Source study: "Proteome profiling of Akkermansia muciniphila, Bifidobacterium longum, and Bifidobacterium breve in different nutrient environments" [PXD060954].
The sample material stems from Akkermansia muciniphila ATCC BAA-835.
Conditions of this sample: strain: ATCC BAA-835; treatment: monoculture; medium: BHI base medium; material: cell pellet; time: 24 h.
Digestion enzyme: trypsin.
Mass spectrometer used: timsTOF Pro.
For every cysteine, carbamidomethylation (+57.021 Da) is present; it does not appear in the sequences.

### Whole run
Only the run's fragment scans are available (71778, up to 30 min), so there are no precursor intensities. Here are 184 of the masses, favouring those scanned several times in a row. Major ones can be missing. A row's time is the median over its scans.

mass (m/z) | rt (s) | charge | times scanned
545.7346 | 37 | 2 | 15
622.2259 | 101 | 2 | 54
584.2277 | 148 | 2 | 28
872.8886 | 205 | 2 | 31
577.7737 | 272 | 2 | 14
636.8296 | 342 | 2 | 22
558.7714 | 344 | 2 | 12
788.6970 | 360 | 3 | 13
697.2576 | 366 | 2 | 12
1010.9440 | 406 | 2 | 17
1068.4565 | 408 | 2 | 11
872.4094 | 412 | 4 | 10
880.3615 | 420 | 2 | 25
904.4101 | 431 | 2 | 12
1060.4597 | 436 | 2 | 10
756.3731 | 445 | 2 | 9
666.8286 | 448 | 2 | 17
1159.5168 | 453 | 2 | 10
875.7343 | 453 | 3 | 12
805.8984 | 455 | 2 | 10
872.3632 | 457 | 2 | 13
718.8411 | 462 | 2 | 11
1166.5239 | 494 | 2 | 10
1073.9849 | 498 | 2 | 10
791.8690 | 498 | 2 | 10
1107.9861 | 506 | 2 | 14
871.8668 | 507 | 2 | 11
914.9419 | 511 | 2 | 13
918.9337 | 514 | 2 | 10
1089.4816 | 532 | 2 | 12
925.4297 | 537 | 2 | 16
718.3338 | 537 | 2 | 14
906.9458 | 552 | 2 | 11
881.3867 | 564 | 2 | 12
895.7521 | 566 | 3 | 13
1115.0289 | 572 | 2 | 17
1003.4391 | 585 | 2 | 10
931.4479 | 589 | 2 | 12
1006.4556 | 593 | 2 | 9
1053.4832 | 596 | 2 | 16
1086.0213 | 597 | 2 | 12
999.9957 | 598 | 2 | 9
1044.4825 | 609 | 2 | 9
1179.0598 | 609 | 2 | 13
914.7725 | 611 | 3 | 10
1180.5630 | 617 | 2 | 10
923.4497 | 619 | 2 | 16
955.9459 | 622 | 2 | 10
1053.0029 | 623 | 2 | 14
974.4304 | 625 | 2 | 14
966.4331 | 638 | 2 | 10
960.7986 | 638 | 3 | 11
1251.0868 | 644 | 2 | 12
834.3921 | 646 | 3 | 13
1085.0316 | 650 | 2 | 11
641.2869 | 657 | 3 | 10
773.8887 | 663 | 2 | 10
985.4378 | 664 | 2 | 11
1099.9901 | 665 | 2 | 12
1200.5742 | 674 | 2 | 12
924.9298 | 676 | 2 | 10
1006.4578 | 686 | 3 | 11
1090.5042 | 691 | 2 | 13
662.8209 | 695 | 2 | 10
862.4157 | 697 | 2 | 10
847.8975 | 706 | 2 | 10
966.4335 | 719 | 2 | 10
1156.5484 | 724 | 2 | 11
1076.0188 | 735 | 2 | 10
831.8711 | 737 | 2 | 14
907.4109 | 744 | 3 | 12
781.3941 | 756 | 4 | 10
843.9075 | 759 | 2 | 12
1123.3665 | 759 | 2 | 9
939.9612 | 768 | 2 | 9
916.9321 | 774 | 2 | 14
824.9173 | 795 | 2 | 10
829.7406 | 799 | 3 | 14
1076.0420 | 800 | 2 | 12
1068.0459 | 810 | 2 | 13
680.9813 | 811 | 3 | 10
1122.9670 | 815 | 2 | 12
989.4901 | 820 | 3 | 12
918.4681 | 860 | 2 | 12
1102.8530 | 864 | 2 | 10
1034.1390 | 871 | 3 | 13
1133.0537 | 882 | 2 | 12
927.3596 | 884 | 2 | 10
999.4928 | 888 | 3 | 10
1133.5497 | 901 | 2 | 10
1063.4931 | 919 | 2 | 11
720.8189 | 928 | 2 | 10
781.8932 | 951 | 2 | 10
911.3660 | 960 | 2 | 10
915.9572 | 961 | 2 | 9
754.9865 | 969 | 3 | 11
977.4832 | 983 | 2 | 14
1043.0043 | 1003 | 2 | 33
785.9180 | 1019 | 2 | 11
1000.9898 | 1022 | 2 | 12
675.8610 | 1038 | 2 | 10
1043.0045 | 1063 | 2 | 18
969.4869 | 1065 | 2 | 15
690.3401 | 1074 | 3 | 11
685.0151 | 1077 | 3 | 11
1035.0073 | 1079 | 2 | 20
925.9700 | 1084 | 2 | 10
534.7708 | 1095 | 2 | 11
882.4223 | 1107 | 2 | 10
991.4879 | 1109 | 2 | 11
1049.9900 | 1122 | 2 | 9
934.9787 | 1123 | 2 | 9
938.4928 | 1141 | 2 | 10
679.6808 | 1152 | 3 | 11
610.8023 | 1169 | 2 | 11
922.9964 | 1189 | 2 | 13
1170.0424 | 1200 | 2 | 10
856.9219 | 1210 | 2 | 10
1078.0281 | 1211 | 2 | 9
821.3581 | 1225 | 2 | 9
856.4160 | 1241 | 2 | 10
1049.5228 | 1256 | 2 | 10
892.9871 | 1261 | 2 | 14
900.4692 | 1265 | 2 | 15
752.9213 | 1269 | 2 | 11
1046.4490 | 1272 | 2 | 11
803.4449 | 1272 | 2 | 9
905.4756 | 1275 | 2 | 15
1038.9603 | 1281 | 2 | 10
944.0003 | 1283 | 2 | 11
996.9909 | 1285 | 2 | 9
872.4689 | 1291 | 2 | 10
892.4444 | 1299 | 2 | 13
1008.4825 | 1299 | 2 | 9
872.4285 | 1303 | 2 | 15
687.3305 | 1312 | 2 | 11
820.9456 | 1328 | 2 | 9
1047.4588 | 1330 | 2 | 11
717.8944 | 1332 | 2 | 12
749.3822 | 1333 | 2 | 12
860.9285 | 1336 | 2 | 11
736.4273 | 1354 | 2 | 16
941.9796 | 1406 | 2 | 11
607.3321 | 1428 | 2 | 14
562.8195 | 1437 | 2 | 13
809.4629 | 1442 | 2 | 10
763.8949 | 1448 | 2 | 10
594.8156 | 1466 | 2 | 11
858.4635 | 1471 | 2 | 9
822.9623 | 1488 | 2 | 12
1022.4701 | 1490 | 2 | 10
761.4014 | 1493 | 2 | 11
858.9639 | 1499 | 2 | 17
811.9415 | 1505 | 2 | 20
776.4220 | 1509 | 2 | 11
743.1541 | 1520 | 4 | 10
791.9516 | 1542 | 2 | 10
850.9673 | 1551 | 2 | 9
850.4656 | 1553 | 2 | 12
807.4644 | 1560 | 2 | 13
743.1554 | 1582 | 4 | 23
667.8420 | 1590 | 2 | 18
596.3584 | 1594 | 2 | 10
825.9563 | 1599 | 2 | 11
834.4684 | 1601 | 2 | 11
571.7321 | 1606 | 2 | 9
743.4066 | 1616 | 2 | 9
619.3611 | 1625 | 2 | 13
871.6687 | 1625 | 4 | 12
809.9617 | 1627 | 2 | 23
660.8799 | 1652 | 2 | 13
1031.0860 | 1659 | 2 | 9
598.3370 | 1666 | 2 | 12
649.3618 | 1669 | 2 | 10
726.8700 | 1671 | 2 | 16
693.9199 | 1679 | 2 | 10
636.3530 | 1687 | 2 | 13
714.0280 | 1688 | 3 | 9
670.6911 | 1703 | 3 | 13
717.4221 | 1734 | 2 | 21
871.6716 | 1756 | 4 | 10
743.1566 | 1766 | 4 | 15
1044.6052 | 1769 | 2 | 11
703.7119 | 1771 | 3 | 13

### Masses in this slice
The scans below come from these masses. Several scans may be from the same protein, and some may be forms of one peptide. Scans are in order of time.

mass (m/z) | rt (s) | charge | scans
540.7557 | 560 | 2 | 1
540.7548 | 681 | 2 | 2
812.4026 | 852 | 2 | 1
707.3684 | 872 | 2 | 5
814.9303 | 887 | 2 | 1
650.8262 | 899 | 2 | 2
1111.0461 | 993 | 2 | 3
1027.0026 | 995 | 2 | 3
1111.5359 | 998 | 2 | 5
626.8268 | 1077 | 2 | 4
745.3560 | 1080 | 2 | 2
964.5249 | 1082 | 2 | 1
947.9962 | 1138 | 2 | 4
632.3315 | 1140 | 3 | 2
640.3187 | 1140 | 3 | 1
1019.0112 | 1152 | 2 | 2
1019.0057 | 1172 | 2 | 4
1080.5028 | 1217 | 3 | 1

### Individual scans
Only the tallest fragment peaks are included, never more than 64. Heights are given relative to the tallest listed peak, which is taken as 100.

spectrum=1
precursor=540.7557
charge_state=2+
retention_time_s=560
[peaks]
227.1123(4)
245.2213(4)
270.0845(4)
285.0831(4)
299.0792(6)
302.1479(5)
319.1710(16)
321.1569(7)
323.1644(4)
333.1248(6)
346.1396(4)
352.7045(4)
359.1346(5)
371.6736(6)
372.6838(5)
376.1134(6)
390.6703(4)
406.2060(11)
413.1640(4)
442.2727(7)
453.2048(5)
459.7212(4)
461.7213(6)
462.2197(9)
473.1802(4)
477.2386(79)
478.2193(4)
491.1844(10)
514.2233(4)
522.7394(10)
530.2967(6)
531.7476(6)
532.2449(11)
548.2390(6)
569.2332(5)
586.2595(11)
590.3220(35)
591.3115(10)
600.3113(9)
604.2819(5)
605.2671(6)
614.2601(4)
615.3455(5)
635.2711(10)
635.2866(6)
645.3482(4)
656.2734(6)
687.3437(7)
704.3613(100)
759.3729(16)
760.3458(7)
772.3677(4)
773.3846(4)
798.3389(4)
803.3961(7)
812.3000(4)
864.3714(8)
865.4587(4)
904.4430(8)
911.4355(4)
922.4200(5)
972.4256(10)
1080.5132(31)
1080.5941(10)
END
Assignments: 319.1710 is y3 +GSR, 406.2060 is y4 +S, 477.2386 is y5 +A, 590.3220 is y6 +I, 704.3613 is y7 +N, 922.4200 is y8 +W[Dioxidation], 461.7213 is y8^2, 491.1844 is b4, 604.2819 is b5 +I, 302.1479 is y3-NH3, 687.3437 is y7-NH3, 453.2048 is y8-NH3^2, 359.1346 is b3-H2O, 473.1802 is b4-H2O, 586.2595 is b5-H2O, 531.7476 is p-H2O^2, 532.2449 is p-NH3^2
First choice: GTW[Dioxidation]NIASGSR - 90%

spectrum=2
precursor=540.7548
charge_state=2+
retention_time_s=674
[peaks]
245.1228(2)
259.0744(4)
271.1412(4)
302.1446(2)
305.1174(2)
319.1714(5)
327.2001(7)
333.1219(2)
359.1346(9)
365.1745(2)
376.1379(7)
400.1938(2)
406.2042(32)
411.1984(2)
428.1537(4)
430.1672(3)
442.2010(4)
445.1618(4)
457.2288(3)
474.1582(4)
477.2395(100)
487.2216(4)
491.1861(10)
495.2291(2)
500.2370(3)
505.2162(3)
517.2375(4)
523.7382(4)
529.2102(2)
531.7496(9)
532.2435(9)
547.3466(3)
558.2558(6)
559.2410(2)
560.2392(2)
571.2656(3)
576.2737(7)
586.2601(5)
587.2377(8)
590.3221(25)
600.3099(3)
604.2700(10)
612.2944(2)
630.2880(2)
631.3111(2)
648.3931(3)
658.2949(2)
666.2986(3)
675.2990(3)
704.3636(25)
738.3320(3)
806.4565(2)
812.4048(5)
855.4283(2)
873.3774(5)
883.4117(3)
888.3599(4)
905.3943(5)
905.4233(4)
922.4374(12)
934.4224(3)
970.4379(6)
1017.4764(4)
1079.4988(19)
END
Same precursor as scan 1, but 2 min later. The peaks in common include scan 1's b4, b5, y3, y4, y5, y6, y7 and y8.
Assignments: 319.1714 is y3 +GSR, 406.2042 is y4 +S, 477.2395 is y5 +A, 590.3221 is y6 +I, 704.3636 is y7 +N, 922.4374 is y8 +W[Dioxidation], 491.1861 is b4, 604.2700 is b5 +I, 675.2990 is b6 +A, 245.1228 is y2-NH3, 302.1446 is y3-NH3, 359.1346 is b3-H2O, 474.1582 is b4-NH3, 586.2601 is b5-H2O, 587.2377 is b5-NH3, 576.2737 is a5, 531.7496 is p-H2O^2, 532.2435 is p-NH3^2, 517.2375 is int. W[Dioxidation]NIA
First choice: GTW[Dioxidation]NIASGSR - 90%

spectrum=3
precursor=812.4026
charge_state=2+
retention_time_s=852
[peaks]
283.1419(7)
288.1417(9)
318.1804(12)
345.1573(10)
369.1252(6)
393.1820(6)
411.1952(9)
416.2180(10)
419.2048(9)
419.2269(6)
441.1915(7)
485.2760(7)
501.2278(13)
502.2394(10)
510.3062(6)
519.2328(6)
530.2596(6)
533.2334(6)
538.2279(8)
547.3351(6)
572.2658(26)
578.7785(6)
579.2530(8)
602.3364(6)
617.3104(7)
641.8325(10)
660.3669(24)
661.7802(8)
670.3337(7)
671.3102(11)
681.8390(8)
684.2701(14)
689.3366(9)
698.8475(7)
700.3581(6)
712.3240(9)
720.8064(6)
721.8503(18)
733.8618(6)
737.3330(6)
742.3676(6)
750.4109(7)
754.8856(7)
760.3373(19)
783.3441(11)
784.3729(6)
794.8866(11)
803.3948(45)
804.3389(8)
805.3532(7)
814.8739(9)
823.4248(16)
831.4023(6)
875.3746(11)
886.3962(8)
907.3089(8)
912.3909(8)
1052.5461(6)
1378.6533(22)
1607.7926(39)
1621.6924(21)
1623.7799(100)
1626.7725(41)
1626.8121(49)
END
Assignments: 318.1804 is y3 +GNK, 419.2269 is y4 +T, 660.3669 is y6 +LQ, 823.4248 is y7 +Y, 1052.5461 is y9 +TQ, 754.8856 is y14^2, 501.2278 is b5, 572.2658 is b6 +A, 530.2596 is y5-NH3, 617.3104 is y11-H2O^2, 1378.6533 is y13-NH3, 689.3366 is y13-H2O^2, 803.3948 is p-H2O^2
First choice: DISGQATQYLQTGNK - 99%

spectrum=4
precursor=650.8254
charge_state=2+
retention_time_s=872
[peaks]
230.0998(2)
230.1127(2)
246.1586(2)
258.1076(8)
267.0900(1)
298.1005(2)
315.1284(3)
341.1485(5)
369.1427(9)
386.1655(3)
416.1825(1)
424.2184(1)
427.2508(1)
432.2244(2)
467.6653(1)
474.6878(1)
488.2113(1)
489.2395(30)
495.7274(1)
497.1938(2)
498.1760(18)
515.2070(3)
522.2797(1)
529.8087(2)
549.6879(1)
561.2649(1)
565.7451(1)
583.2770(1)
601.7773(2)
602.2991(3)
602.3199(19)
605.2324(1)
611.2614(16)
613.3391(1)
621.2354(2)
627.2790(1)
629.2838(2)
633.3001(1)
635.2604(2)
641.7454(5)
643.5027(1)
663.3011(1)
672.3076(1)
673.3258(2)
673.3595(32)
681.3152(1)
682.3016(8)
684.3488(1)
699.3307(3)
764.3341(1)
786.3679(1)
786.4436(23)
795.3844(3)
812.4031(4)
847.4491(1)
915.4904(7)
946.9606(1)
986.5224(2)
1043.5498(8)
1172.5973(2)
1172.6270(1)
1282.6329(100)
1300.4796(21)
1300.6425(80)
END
Assignments: 246.1586 is y2 +AR, 432.2244 is y4 +GE, 489.2395 is y5 +G, 602.3199 is y6 +L, 673.3595 is y7 +A, 786.4436 is y8 +L, 915.4904 is y9 +E, 986.5224 is y10 +A, 1043.5498 is y11 +G, 522.2797 is y11^2, 1172.5973 is y12 +E, 258.1076 is b2 +QE, 315.1284 is b3 +G, 386.1655 is b4 +A, 515.2070 is b5 +E, 699.3307 is b7 +LA, 812.4031 is b8 +L, 298.1005 is b3-NH3, 369.1427 is b4-NH3, 497.1938 is b5-H2O, 498.1760 is b5-NH3, 611.2614 is b6-NH3, 681.3152 is b7-H2O, 682.3016 is b7-NH3, 795.3844 is b8-NH3, 230.1127 is a2, 1300.6425 is p, 427.2508 is int. ELAL
First choice: QEGAELALGGEAR - 99%

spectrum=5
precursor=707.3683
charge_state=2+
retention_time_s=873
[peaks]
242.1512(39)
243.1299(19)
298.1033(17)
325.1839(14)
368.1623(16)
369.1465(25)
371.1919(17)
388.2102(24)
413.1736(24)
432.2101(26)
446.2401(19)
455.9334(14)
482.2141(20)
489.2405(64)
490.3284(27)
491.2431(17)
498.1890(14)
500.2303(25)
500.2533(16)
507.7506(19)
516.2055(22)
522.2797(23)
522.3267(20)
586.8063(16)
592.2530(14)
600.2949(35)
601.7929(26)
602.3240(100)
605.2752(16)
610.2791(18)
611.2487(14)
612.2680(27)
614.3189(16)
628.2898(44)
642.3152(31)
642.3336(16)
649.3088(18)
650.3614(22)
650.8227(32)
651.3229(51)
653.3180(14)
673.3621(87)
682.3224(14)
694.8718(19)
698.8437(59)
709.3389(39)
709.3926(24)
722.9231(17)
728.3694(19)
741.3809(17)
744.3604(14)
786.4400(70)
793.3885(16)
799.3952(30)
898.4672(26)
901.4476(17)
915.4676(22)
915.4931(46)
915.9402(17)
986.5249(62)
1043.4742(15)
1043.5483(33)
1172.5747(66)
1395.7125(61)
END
Relative to scan 4, this peptide measures about 113.09 Da heavier. Shared peaks include that scan's y6, y7, y8, y9, y10, y11, y11^2 and y12. Shifted by that mass: that scan's b2 to 371.1919 (b3 here), b5 to 628.2898 (b6 here).
Assignments: 489.2405 is y5, 602.3240 is y6 +L, 673.3621 is y7 +A, 786.4400 is y8 +L, 915.4931 is y9 +E, 986.5249 is y10 +A, 1043.5483 is y11 +G, 522.2797 is y11^2, 1172.5747 is y12 +E, 586.8063 is y12^2, 650.8227 is y13^2 +Q, 242.1512 is b2 +IQ, 371.1919 is b3 +E, 628.2898 is b6 +GAE, 741.3809 is b7 +L, 898.4672 is y9-NH3, 642.3152 is y13-NH3^2, 610.2791 is b6-H2O, 600.2949 is a6, 698.8437 is p-NH3^2, 651.3229 is y13^2 M+1
First choice: IQEGAELALGGEAR - 99%

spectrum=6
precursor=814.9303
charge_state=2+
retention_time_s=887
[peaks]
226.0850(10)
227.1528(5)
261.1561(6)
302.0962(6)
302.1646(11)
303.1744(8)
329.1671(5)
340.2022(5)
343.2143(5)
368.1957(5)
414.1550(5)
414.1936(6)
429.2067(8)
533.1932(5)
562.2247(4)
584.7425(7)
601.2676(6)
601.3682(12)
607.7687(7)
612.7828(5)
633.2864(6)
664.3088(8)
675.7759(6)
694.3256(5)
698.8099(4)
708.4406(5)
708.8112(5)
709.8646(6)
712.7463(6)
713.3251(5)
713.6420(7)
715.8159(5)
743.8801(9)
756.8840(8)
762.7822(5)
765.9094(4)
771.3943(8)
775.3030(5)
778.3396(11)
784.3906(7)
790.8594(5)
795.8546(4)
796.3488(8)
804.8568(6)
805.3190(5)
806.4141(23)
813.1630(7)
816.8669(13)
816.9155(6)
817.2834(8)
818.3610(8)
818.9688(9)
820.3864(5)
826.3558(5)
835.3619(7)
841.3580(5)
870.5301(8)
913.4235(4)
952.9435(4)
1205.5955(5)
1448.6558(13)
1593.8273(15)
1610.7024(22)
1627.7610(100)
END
Assignments: 261.1561 is y2 +NK, 601.3682 is y5 +ILN, 870.5301 is y8 +AVV, 429.2067 is b4, 601.2676 is b6 +GD, 756.8840 is y15-NH3^2, 806.4141 is p-NH3^2
First choice: VNNTGDGTAVVILNNK - 65%; alternatively other - 35%

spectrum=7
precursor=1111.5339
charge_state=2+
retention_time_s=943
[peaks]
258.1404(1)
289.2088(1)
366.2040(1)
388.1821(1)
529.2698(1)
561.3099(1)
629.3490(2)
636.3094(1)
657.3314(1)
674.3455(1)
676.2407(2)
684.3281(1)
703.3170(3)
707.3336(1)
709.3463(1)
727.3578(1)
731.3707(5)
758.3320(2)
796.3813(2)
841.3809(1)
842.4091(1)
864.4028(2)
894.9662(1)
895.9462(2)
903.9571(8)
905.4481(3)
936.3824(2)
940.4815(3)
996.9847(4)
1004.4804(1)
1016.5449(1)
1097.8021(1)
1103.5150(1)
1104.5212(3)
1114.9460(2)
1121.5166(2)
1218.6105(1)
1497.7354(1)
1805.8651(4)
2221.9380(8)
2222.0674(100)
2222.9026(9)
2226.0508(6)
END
Assignments: 674.3455 is y6, 731.3707 is y7 +G, 1016.5449 is y10 +ITA, 1218.6105 is y12 +N[Deamidated]S, 903.9571 is y17^2, 996.9847 is y19^2 +DA, 727.3578 is b8, 1004.4804 is b10 +NY, 657.3314 is y6-NH3, 796.3813 is y15-NH3^2, 709.3463 is b8-H2O, 2222.0674 is p
First choice: GTADAPTLNYN[Deamidated]SITAGNNGTLR - 85%; alternatively other - 15%

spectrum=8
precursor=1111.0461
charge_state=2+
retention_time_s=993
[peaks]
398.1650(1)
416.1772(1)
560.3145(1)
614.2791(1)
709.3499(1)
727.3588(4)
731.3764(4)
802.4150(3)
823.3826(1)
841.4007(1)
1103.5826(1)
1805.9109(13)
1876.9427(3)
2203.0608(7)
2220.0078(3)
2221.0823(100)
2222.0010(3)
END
Assignments: 560.3145 is y5, 731.3764 is y7 +GN, 802.4150 is y8 +A, 1103.5826 is y11 +SIT, 1805.9109 is y17, 1876.9427 is y18 +A, 416.1772 is b5, 614.2791 is b7 +PT, 727.3588 is b8 +L, 841.4007 is b9 +N, 398.1650 is b5-H2O, 709.3499 is b8-H2O, 823.3826 is b9-H2O, 2221.0823 is p
First choice: GTADAPTLNYNSITAGNNGTLR - 90%

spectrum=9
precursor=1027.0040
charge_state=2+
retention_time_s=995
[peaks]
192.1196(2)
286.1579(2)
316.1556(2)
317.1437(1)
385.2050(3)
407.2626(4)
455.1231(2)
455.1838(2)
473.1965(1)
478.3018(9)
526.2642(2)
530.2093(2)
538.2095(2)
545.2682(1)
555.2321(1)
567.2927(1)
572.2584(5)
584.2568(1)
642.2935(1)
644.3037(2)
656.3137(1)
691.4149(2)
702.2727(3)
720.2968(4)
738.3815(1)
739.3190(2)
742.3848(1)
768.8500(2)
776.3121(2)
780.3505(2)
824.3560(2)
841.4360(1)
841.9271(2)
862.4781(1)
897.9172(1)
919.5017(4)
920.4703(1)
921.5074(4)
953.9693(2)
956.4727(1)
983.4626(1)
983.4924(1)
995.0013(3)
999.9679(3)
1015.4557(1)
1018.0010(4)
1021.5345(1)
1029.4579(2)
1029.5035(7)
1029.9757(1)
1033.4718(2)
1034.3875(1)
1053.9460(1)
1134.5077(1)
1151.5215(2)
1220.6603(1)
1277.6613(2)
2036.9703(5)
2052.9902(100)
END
Assignments: 407.2626 is y3 +FIK, 478.3018 is y4 +A, 691.4149 is y6 +NV, 862.4781 is y8 +GN, 919.5017 is y9 +G, 1220.6603 is y12 +SIT, 1277.6613 is y13 +G, 841.4360 is y17^2, 473.1965 is b5, 572.2584 is b6 +V, 776.3121 is b8 +M[Oxidation]G, 1033.4718 is b11 +GSI, 1134.5077 is b12 +T, 953.9693 is y19-H2O^2, 455.1838 is b5-H2O, 555.2321 is b6-NH3, 702.2727 is b7-NH3, 1015.4557 is b11-H2O, 995.0013 is p-CH4SO^2, 1018.0010 is p-H2O^2, 2052.9902 is p
First choice: AGQDTVM[Oxidation]GGSITGGNNVAFIK - 99%

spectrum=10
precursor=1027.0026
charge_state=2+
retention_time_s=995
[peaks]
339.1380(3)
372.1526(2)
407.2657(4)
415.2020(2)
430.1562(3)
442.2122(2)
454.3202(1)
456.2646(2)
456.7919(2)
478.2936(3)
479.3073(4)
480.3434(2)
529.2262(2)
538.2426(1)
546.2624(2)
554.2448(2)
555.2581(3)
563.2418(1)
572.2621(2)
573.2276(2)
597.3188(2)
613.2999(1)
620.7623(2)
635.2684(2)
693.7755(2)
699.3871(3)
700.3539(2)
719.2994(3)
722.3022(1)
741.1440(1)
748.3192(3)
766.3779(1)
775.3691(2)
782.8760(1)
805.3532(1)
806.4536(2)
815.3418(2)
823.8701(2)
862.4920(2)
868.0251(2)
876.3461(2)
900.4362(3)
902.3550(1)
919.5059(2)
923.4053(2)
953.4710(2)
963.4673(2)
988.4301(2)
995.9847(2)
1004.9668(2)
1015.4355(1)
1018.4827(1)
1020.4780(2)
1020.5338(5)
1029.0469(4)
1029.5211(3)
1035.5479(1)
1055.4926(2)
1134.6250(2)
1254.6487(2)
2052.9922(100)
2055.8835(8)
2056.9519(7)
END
Same precursor as scan 9 and at about the same time. The peaks in common include that scan's b6, y3, y4, y8 and y9.
Assignments: 407.2657 is y3 +FIK, 478.2936 is y4 +A, 862.4920 is y8, 919.5059 is y9 +G, 1020.5338 is y10 +T, 372.1526 is b4, 572.2621 is b6 +TV, 719.2994 is b7 +M[Oxidation], 815.3418 is b9-H2O, 902.3550 is b10-H2O, 1015.4355 is b11-H2O, 1018.4827 is p-NH3^2, 2052.9922 is p
First choice: AGQDTVM[Oxidation]GGSITGGNNVAFIK - 90%

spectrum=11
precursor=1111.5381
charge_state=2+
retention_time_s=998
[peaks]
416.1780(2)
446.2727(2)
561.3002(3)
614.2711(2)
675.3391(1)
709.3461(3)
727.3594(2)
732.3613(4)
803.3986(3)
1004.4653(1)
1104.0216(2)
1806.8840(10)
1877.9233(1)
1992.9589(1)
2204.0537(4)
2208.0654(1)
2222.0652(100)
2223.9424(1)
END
Relative to scan 8, this peptide measures about 0.98 Da heavier. Shared peaks include that scan's b5, b7 and b8. Shifted by that mass: scan 8's y5 to 561.3002, y7 to 732.3613, y8 to 803.3986, y17 to 1806.8840, y18 to 1877.9233.
Assignments: 446.2727 is y4, 561.3002 is y5 +N[Deamidated], 675.3391 is y6 +N, 732.3613 is y7 +G, 803.3986 is y8 +A, 1806.8840 is y17, 1877.9233 is y18 +A, 1992.9589 is y19 +D, 416.1780 is b5, 614.2711 is b7 +PT, 727.3594 is b8 +L, 1004.4653 is b10 +NY, 709.3461 is b8-H2O, 2222.0652 is p
First choice: GTADAPTLNYNSITAGNN[Deamidated]GTLR - 98%

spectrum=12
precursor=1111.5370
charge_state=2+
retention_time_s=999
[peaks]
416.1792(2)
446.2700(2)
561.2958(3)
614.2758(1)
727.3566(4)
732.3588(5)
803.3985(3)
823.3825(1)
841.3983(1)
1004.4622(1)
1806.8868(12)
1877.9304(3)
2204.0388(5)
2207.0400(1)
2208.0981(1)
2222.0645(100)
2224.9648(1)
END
The same precursor as scan 11 and at about the same time. Shared peaks include scan 11's b8, b10, y4, y5, y7, y8, y17 and y18.
Assignments: 446.2700 is y4, 561.2958 is y5 +N[Deamidated], 732.3588 is y7 +GN, 803.3985 is y8 +A, 1806.8868 is y17, 1877.9304 is y18 +A, 416.1792 is b5, 614.2758 is b7 +PT, 727.3566 is b8 +L, 841.3983 is b9 +N, 1004.4622 is b10 +Y, 823.3825 is b9-H2O, 2222.0645 is p
First choice: GTADAPTLNYNSITAGNN[Deamidated]GTLR - 90%

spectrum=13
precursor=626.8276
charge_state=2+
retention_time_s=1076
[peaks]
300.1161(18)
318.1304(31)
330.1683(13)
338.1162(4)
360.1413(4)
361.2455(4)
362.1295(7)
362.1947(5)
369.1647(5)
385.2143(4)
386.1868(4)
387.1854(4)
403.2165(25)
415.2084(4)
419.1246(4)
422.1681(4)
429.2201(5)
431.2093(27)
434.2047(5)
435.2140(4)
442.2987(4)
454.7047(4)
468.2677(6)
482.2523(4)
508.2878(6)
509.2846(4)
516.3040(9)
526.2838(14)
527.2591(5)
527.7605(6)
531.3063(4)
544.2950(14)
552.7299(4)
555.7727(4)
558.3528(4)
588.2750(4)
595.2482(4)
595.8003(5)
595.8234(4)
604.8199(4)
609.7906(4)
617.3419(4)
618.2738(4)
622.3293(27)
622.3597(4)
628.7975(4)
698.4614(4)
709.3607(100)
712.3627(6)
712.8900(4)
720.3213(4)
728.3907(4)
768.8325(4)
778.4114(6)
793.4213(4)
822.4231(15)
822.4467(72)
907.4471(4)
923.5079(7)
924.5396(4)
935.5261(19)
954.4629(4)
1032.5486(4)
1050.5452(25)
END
Assignments: 508.2878 is y4, 622.3293 is y5 +N, 709.3607 is y6 +S, 822.4467 is y7 +L, 935.5261 is y8 +L, 468.2677 is y8^2, 1050.5452 is y9 +D, 318.1304 is b3 +TTD, 431.2093 is b4 +L, 544.2950 is b5 +L, 403.2165 is y7-NH3^2, 1032.5486 is y9-H2O, 300.1161 is b3-H2O, 526.2838 is b5-H2O, 516.3040 is a5, 422.1681 is int. SNYG
First choice: TTDLLSNYGIR - 99%

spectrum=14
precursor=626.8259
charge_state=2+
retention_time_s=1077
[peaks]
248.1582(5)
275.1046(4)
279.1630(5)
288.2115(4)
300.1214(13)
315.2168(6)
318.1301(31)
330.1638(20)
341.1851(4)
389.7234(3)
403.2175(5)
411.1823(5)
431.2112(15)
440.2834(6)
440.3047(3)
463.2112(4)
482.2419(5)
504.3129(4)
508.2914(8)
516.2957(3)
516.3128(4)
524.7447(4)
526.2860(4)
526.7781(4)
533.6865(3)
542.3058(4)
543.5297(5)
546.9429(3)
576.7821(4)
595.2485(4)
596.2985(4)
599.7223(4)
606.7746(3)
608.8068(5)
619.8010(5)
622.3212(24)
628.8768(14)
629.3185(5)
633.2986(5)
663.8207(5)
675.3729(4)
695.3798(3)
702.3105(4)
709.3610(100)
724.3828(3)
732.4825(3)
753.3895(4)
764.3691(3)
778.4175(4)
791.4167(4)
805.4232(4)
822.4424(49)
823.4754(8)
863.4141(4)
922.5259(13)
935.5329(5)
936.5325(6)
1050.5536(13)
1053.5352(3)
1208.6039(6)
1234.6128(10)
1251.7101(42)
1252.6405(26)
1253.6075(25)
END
Same precursor as scan 13 and at about the same time. Recurring here: that scan's b3, b4, y4, y5, y6, y7, y8 and y9.
Assignments: 508.2914 is y4, 622.3212 is y5 +N, 709.3610 is y6 +S, 822.4424 is y7 +L, 935.5329 is y8 +L, 1050.5536 is y9 +D, 318.1301 is b3 +TTD, 431.2112 is b4 +L, 805.4232 is y7-NH3, 403.2175 is y7-NH3^2, 300.1214 is b3-H2O, 526.2860 is b5-H2O, 330.1638 is int. TDL
First choice: TTDLLSNYGIR - 99%

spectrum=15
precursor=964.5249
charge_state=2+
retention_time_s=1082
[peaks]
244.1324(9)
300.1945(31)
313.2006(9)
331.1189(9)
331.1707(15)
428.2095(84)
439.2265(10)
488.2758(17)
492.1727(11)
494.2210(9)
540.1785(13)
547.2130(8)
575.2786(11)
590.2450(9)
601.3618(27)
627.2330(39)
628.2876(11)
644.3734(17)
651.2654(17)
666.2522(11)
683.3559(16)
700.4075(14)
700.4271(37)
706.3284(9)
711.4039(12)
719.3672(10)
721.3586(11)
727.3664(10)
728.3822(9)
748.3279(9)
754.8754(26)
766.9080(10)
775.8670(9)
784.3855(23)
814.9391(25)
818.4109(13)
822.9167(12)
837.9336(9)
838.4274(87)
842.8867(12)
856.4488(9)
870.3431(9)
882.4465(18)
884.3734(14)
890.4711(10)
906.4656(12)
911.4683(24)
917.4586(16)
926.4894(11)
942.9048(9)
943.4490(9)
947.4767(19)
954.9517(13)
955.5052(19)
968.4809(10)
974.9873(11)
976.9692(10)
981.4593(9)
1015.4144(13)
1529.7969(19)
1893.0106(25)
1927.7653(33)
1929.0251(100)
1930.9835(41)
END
Assignments: 488.2758 is y4, 601.3618 is y5 +I, 700.4271 is y6 +V, 1529.7969 is y15, 814.9391 is y16^2 +V, 300.1945 is b3 +SLV, 728.3822 is b7, 244.1324 is y2-NH3, 882.4465 is b9-H2O, 955.5052 is p-H2O^2
First choice: SLVVNNTGDGTAVVILNNK - 65%; alternatively other - 35%

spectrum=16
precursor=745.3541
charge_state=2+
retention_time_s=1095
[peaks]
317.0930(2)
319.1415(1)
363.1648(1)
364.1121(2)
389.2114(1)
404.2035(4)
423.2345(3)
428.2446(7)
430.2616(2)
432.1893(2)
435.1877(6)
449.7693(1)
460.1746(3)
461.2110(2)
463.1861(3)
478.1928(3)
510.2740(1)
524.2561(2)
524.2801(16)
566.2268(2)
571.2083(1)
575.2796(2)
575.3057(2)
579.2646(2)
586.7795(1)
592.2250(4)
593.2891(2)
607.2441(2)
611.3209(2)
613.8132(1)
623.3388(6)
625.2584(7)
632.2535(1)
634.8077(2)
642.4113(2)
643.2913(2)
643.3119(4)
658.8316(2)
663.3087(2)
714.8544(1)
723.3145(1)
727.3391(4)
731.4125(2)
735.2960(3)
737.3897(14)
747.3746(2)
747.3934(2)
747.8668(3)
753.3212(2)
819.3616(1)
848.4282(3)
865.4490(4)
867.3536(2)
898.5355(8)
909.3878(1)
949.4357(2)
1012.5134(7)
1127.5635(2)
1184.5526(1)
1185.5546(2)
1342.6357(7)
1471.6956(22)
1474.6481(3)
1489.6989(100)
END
Assignments: 423.2345 is y3 +FTR, 524.2801 is y4 +T, 623.3388 is y5 +V, 737.3897 is y6 +N, 865.4490 is y7 +Q, 1012.5134 is y8 +F, 1127.5635 is y9 +D, 1184.5526 is y10 +G, 643.3119 is y11^2 +T, 1342.6357 is y12 +G, 363.1648 is b4, 478.1928 is b5 +D, 625.2584 is b6 +F, 753.3212 is b7 +Q, 867.3536 is b8 +N, 848.4282 is y7-NH3, 634.8077 is y11-NH3^2, 663.3087 is y12-NH3^2, 460.1746 is b5-H2O, 607.2441 is b6-H2O, 735.2960 is b7-H2O, 1489.6989 is p, 1185.5546 is y10 M+1
First choice: FGTGDFQNVTFTR - 99%

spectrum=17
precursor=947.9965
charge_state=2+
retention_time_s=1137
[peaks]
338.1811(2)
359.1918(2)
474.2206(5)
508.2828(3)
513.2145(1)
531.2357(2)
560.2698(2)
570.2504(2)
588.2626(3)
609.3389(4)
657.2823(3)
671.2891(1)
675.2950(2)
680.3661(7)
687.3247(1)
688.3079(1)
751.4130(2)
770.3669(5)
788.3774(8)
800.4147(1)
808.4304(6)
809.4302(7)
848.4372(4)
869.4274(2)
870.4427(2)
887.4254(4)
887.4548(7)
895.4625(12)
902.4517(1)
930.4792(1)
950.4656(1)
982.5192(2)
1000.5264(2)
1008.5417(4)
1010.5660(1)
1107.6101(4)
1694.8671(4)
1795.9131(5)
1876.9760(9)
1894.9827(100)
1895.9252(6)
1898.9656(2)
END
Assignments: 338.1811 is y2 +YR, 508.2828 is y4 +GL, 609.3389 is y5 +T, 680.3661 is y6 +A, 751.4130 is y7 +A, 808.4304 is y8 +G, 895.4625 is y9 +S, 1008.5417 is y10 +L, 1107.6101 is y11 +V, 1694.8671 is y18, 1795.9131 is y19 +T, 359.1918 is b4, 474.2206 is b5 +D, 531.2357 is b6 +G, 588.2626 is b7 +G, 675.2950 is b8 +S, 788.3774 is b9 +L, 887.4548 is b10 +V, 1000.5264 is b11 +L, 570.2504 is b7-H2O, 657.2823 is b8-H2O, 770.3669 is b9-H2O, 869.4274 is b10-H2O, 982.5192 is b11-H2O, 560.2698 is a7, 1894.9827 is p
First choice: VTGTDGGSLVLSGAATGLYR - 99%

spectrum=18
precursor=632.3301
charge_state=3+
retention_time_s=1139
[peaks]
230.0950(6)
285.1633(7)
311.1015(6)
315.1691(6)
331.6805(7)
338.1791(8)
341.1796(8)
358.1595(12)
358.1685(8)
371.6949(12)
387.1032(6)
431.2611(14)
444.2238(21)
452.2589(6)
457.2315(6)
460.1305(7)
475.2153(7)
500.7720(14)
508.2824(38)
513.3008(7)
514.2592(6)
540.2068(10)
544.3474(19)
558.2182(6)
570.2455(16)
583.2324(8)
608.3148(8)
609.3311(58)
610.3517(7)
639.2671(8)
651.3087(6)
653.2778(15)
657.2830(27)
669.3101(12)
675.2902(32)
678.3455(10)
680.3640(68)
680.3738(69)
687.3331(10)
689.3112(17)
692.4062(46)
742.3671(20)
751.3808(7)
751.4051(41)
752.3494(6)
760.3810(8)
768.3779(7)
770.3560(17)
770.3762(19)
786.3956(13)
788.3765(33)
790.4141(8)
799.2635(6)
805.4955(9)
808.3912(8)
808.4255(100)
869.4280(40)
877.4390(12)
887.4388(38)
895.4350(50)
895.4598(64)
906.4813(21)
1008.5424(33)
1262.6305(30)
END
Same neutral mass as scan 17, in a different charge state and at about the same time. Recurring here: that scan's y2, y4, y5, y6, y7, y8, y9 and y10.
Assignments: 338.1791 is y2 +YR, 508.2824 is y4 +GL, 609.3311 is y5 +T, 680.3738 is y6 +A, 751.4051 is y7 +A, 808.4255 is y8 +G, 895.4598 is y9 +S, 1008.5424 is y10 +L, 675.2902 is b8, 788.3765 is b9 +L, 887.4388 is b10 +V, 331.6805 is y6-H2O^2, 790.4141 is y8-H2O, 877.4390 is y9-H2O, 760.3810 is y16-NH3^2, 341.1796 is b4-H2O, 570.2455 is b7-H2O, 657.2830 is b8-H2O, 770.3762 is b9-H2O, 869.4280 is b10-H2O
First choice: VTGTDGGSLVLSGAATGLYR - 99%

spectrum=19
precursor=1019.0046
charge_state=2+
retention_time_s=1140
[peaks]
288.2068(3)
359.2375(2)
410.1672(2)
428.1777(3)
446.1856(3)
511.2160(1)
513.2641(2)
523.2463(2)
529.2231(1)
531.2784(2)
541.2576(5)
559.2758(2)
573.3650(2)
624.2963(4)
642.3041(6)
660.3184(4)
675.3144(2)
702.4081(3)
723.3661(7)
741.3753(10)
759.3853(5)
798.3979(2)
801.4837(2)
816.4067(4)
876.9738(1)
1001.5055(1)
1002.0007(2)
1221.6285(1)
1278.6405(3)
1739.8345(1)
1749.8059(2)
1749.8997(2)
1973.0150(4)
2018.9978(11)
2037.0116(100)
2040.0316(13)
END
Assignments: 288.2068 is y2 +LR, 359.2375 is y3 +A, 573.3650 is y5 +TL, 702.4081 is y6 +E, 801.4837 is y7 +V, 1221.6285 is y11, 1278.6405 is y12 +G, 1749.8997 is y17, 446.1856 is b5, 559.2758 is b6 +L, 660.3184 is b7 +T, 759.3853 is b8 +V, 816.4067 is b9 +G, 1749.8059 is b18, 428.1777 is b5-H2O, 541.2576 is b6-H2O, 642.3041 is b7-H2O, 741.3753 is b8-H2O, 798.3979 is b9-H2O, 531.2784 is a6, 2037.0116 is p
First choice: EGTGTLTVGGTM[Oxidation]DVETLALR - 99%

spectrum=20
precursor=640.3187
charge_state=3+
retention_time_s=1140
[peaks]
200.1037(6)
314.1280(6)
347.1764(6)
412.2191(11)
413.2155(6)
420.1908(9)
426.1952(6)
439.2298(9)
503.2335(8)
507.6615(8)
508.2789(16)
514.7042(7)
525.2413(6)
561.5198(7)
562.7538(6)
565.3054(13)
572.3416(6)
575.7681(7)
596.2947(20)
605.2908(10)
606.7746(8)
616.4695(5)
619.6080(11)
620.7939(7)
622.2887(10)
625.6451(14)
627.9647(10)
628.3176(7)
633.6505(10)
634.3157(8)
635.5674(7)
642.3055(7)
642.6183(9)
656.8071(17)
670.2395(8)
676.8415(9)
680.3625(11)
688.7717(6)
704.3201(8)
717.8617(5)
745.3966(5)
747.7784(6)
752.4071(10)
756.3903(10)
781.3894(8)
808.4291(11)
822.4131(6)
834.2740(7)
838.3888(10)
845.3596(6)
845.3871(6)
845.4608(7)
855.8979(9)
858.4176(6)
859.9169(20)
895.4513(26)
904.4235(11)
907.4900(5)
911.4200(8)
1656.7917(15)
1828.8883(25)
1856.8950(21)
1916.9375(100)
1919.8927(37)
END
Assignments: 508.2789 is y4, 680.3625 is y6 +AT, 808.4291 is y8 +GA, 895.4513 is y9 +S, 859.9169 is y18^2, 911.4200 is b10, 439.2298 is y9-H2O^2, 822.4131 is y17-H2O^2, 634.3157 is p-H2O^3
First choice: VTGTDGGSLVLSGAATGLYR plus an aluminium ion in place of three protons (+23.958 Da), site not determined - 40%; alternatively other - 60%

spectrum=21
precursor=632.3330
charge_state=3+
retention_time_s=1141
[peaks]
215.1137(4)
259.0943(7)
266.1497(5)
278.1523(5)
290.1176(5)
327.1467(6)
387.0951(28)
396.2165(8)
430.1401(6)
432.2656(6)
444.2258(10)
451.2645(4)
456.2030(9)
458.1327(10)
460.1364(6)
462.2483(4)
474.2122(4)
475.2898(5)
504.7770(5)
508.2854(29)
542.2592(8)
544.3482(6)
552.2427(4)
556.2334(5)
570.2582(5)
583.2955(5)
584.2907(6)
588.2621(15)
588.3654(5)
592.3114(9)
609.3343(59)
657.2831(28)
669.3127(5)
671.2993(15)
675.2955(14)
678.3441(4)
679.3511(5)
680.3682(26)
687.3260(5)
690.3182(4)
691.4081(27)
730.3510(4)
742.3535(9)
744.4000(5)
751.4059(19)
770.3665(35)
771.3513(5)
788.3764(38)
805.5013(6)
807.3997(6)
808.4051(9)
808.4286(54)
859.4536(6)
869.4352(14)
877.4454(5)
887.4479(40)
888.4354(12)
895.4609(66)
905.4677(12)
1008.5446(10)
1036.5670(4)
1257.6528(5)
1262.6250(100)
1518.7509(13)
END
The same neutral mass as scan 17, in a different charge state and at about the same time. The peaks in common include scan 17's b10, y4, y5, y6, y7, y8, y9 and y10.
Assignments: 451.2645 is y3 +LYR, 508.2854 is y4 +G, 609.3343 is y5 +T, 680.3682 is y6 +A, 751.4059 is y7 +A, 808.4286 is y8 +G, 895.4609 is y9 +S, 1008.5446 is y10 +L, 504.7770 is y10^2, 474.2122 is b5, 588.2621 is b7 +GG, 675.2955 is b8 +S, 788.3764 is b9 +L, 887.4479 is b10 +V, 592.3114 is y5-NH3, 877.4454 is y9-H2O, 456.2030 is b5-H2O, 570.2582 is b7-H2O, 657.2831 is b8-H2O, 770.3665 is b9-H2O, 869.4352 is b10-H2O, 859.4536 is a10
First choice: VTGTDGGSLVLSGAATGLYR - 99%

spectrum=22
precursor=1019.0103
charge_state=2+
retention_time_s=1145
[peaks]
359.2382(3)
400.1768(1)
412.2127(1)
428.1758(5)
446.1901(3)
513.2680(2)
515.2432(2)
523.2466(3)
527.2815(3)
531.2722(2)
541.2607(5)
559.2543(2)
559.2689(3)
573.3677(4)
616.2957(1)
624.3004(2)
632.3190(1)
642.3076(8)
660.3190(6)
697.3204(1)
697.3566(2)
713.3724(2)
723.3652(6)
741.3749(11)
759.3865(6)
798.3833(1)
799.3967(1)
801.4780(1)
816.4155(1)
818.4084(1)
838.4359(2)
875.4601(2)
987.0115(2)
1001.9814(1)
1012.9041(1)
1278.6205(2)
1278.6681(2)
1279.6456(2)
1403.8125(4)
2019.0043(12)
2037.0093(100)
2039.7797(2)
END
The same precursor as scan 19 and at about the same time. Shared peaks include scan 19's b6, b7, b8, b9, y3, y5, y7 and y12.
Assignments: 359.2382 is y3 +ALR, 573.3677 is y5 +TL, 801.4780 is y7 +VE, 1278.6205 is y12, 875.4601 is y17^2, 446.1901 is b5, 559.2689 is b6 +L, 660.3190 is b7 +T, 759.3865 is b8 +V, 816.4155 is b9 +G, 838.4359 is y16-NH3^2, 428.1758 is b5-H2O, 541.2607 is b6-H2O, 642.3076 is b7-H2O, 741.3749 is b8-H2O, 798.3833 is b9-H2O, 531.2722 is a6, 632.3190 is a7, 987.0115 is p-CH4SO^2, 2037.0093 is p
First choice: EGTGTLTVGGTM[Oxidation]DVETLALR - 90%

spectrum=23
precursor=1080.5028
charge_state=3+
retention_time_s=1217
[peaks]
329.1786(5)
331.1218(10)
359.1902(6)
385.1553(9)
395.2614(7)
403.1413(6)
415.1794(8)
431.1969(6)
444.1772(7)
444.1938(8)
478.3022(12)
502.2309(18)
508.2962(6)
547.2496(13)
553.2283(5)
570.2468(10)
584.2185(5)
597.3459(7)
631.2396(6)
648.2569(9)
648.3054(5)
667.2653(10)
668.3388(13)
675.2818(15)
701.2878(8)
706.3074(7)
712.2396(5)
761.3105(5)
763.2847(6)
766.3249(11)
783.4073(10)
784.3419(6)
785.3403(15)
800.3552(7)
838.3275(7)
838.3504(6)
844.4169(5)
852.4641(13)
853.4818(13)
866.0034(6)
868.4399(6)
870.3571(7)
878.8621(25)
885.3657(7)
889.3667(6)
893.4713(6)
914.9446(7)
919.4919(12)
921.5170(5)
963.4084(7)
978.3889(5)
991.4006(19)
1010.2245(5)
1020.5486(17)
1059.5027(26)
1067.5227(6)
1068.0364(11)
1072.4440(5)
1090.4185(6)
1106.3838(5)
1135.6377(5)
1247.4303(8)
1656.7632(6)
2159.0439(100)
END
Against scan 10, this peptide measures about 1186.50 Da heavier. Shared peaks include scan 10's y4, y9 and y10.
Assignments: 478.3022 is y4, 919.4919 is y9, 1020.5486 is y10 +T, 1067.5227 is y22^2, 648.2569 is b6, 763.2847 is b7 +D, 991.4006 is b9 +DI, 444.1938 is b4-H2O, 631.2396 is b6-NH3
First choice: QMTTGEDDIDPAGQDTVMGGSITGGNNVAFIK - 60%; alternatively other - 40%

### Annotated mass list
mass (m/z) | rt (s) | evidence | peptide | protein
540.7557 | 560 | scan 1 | GTW[Dioxidation]NIASGSR | Outer membrane autotransporter barrel domain protein (B2UMI4)
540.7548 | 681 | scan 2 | GTW[Dioxidation]NIASGSR | Outer membrane autotransporter barrel domain protein (B2UMI4)
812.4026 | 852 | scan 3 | DISGQATQYLQTGNK | Outer membrane autotransporter barrel domain protein (B2UMI4)
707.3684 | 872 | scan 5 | IQEGAELALGGEAR | Outer membrane autotransporter barrel domain protein (B2UMI4)
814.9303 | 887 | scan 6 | VNNTGDGTAVVILNNK (uncertain) | Outer membrane autotransporter barrel domain protein (B2UMI4), if the peptide is right
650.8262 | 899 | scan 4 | QEGAELALGGEAR | Outer membrane autotransporter barrel domain protein (B2UMI4)
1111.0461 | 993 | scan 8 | GTADAPTLNYNSITAGNNGTLR | Outer membrane autotransporter barrel domain protein (B2UMI4)
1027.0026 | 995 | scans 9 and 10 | AGQDTVM[Oxidation]GGSITGGNNVAFIK | Outer membrane autotransporter barrel domain protein (B2UMI4)
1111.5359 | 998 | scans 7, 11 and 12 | GTADAPTLNYNSITAGNN[Deamidated]GTLR | Outer membrane autotransporter barrel domain protein (B2UMI4)
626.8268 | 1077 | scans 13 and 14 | TTDLLSNYGIR | Outer membrane autotransporter barrel domain protein (B2UMI4)
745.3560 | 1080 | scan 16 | FGTGDFQNVTFTR | Outer membrane autotransporter barrel domain protein (B2UMI4)
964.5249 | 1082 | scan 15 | SLVVNNTGDGTAVVILNNK (uncertain) | Outer membrane autotransporter barrel domain protein (B2UMI4), if the peptide is right
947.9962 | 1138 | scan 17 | VTGTDGGSLVLSGAATGLYR | Outer membrane autotransporter barrel domain protein (B2UMI4)
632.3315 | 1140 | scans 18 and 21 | VTGTDGGSLVLSGAATGLYR | Outer membrane autotransporter barrel domain protein (B2UMI4)
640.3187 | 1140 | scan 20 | VTGTDGGSLVLSGAATGLYR and an aluminium ion in place of three protons (+23.958 Da), position not fixed by the fragments (only a guess) | Outer membrane autotransporter barrel domain protein (B2UMI4), if the peptide is right
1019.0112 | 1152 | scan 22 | EGTGTLTVGGTM[Oxidation]DVETLALR | Outer membrane autotransporter barrel domain protein (B2UMI4)
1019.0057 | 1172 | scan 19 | EGTGTLTVGGTM[Oxidation]DVETLALR | Outer membrane autotransporter barrel domain protein (B2UMI4)
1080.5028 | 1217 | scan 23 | QMTTGEDDIDPAGQDTVMGGSITGGNNVAFIK (uncertain) | Outer membrane autotransporter barrel domain protein (B2UMI4), if the peptide is right

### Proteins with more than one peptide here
- Scans 1, 2, 3, 4, 5, 7, 8, 9, 10, 11, 12, 13, 14, 16, 17, 18, 19, 21 and 22: 10 peptides of Outer membrane autotransporter barrel domain protein (Amuc_1722, B2UMI4). These scans cover residues 785-797, 868-877, 977-1007, 1096-1136, 1206-1219, 1280-1294 and 1310-1331 of its 1842 residues. Scans 6, 15, 20 and 23 may belong here too.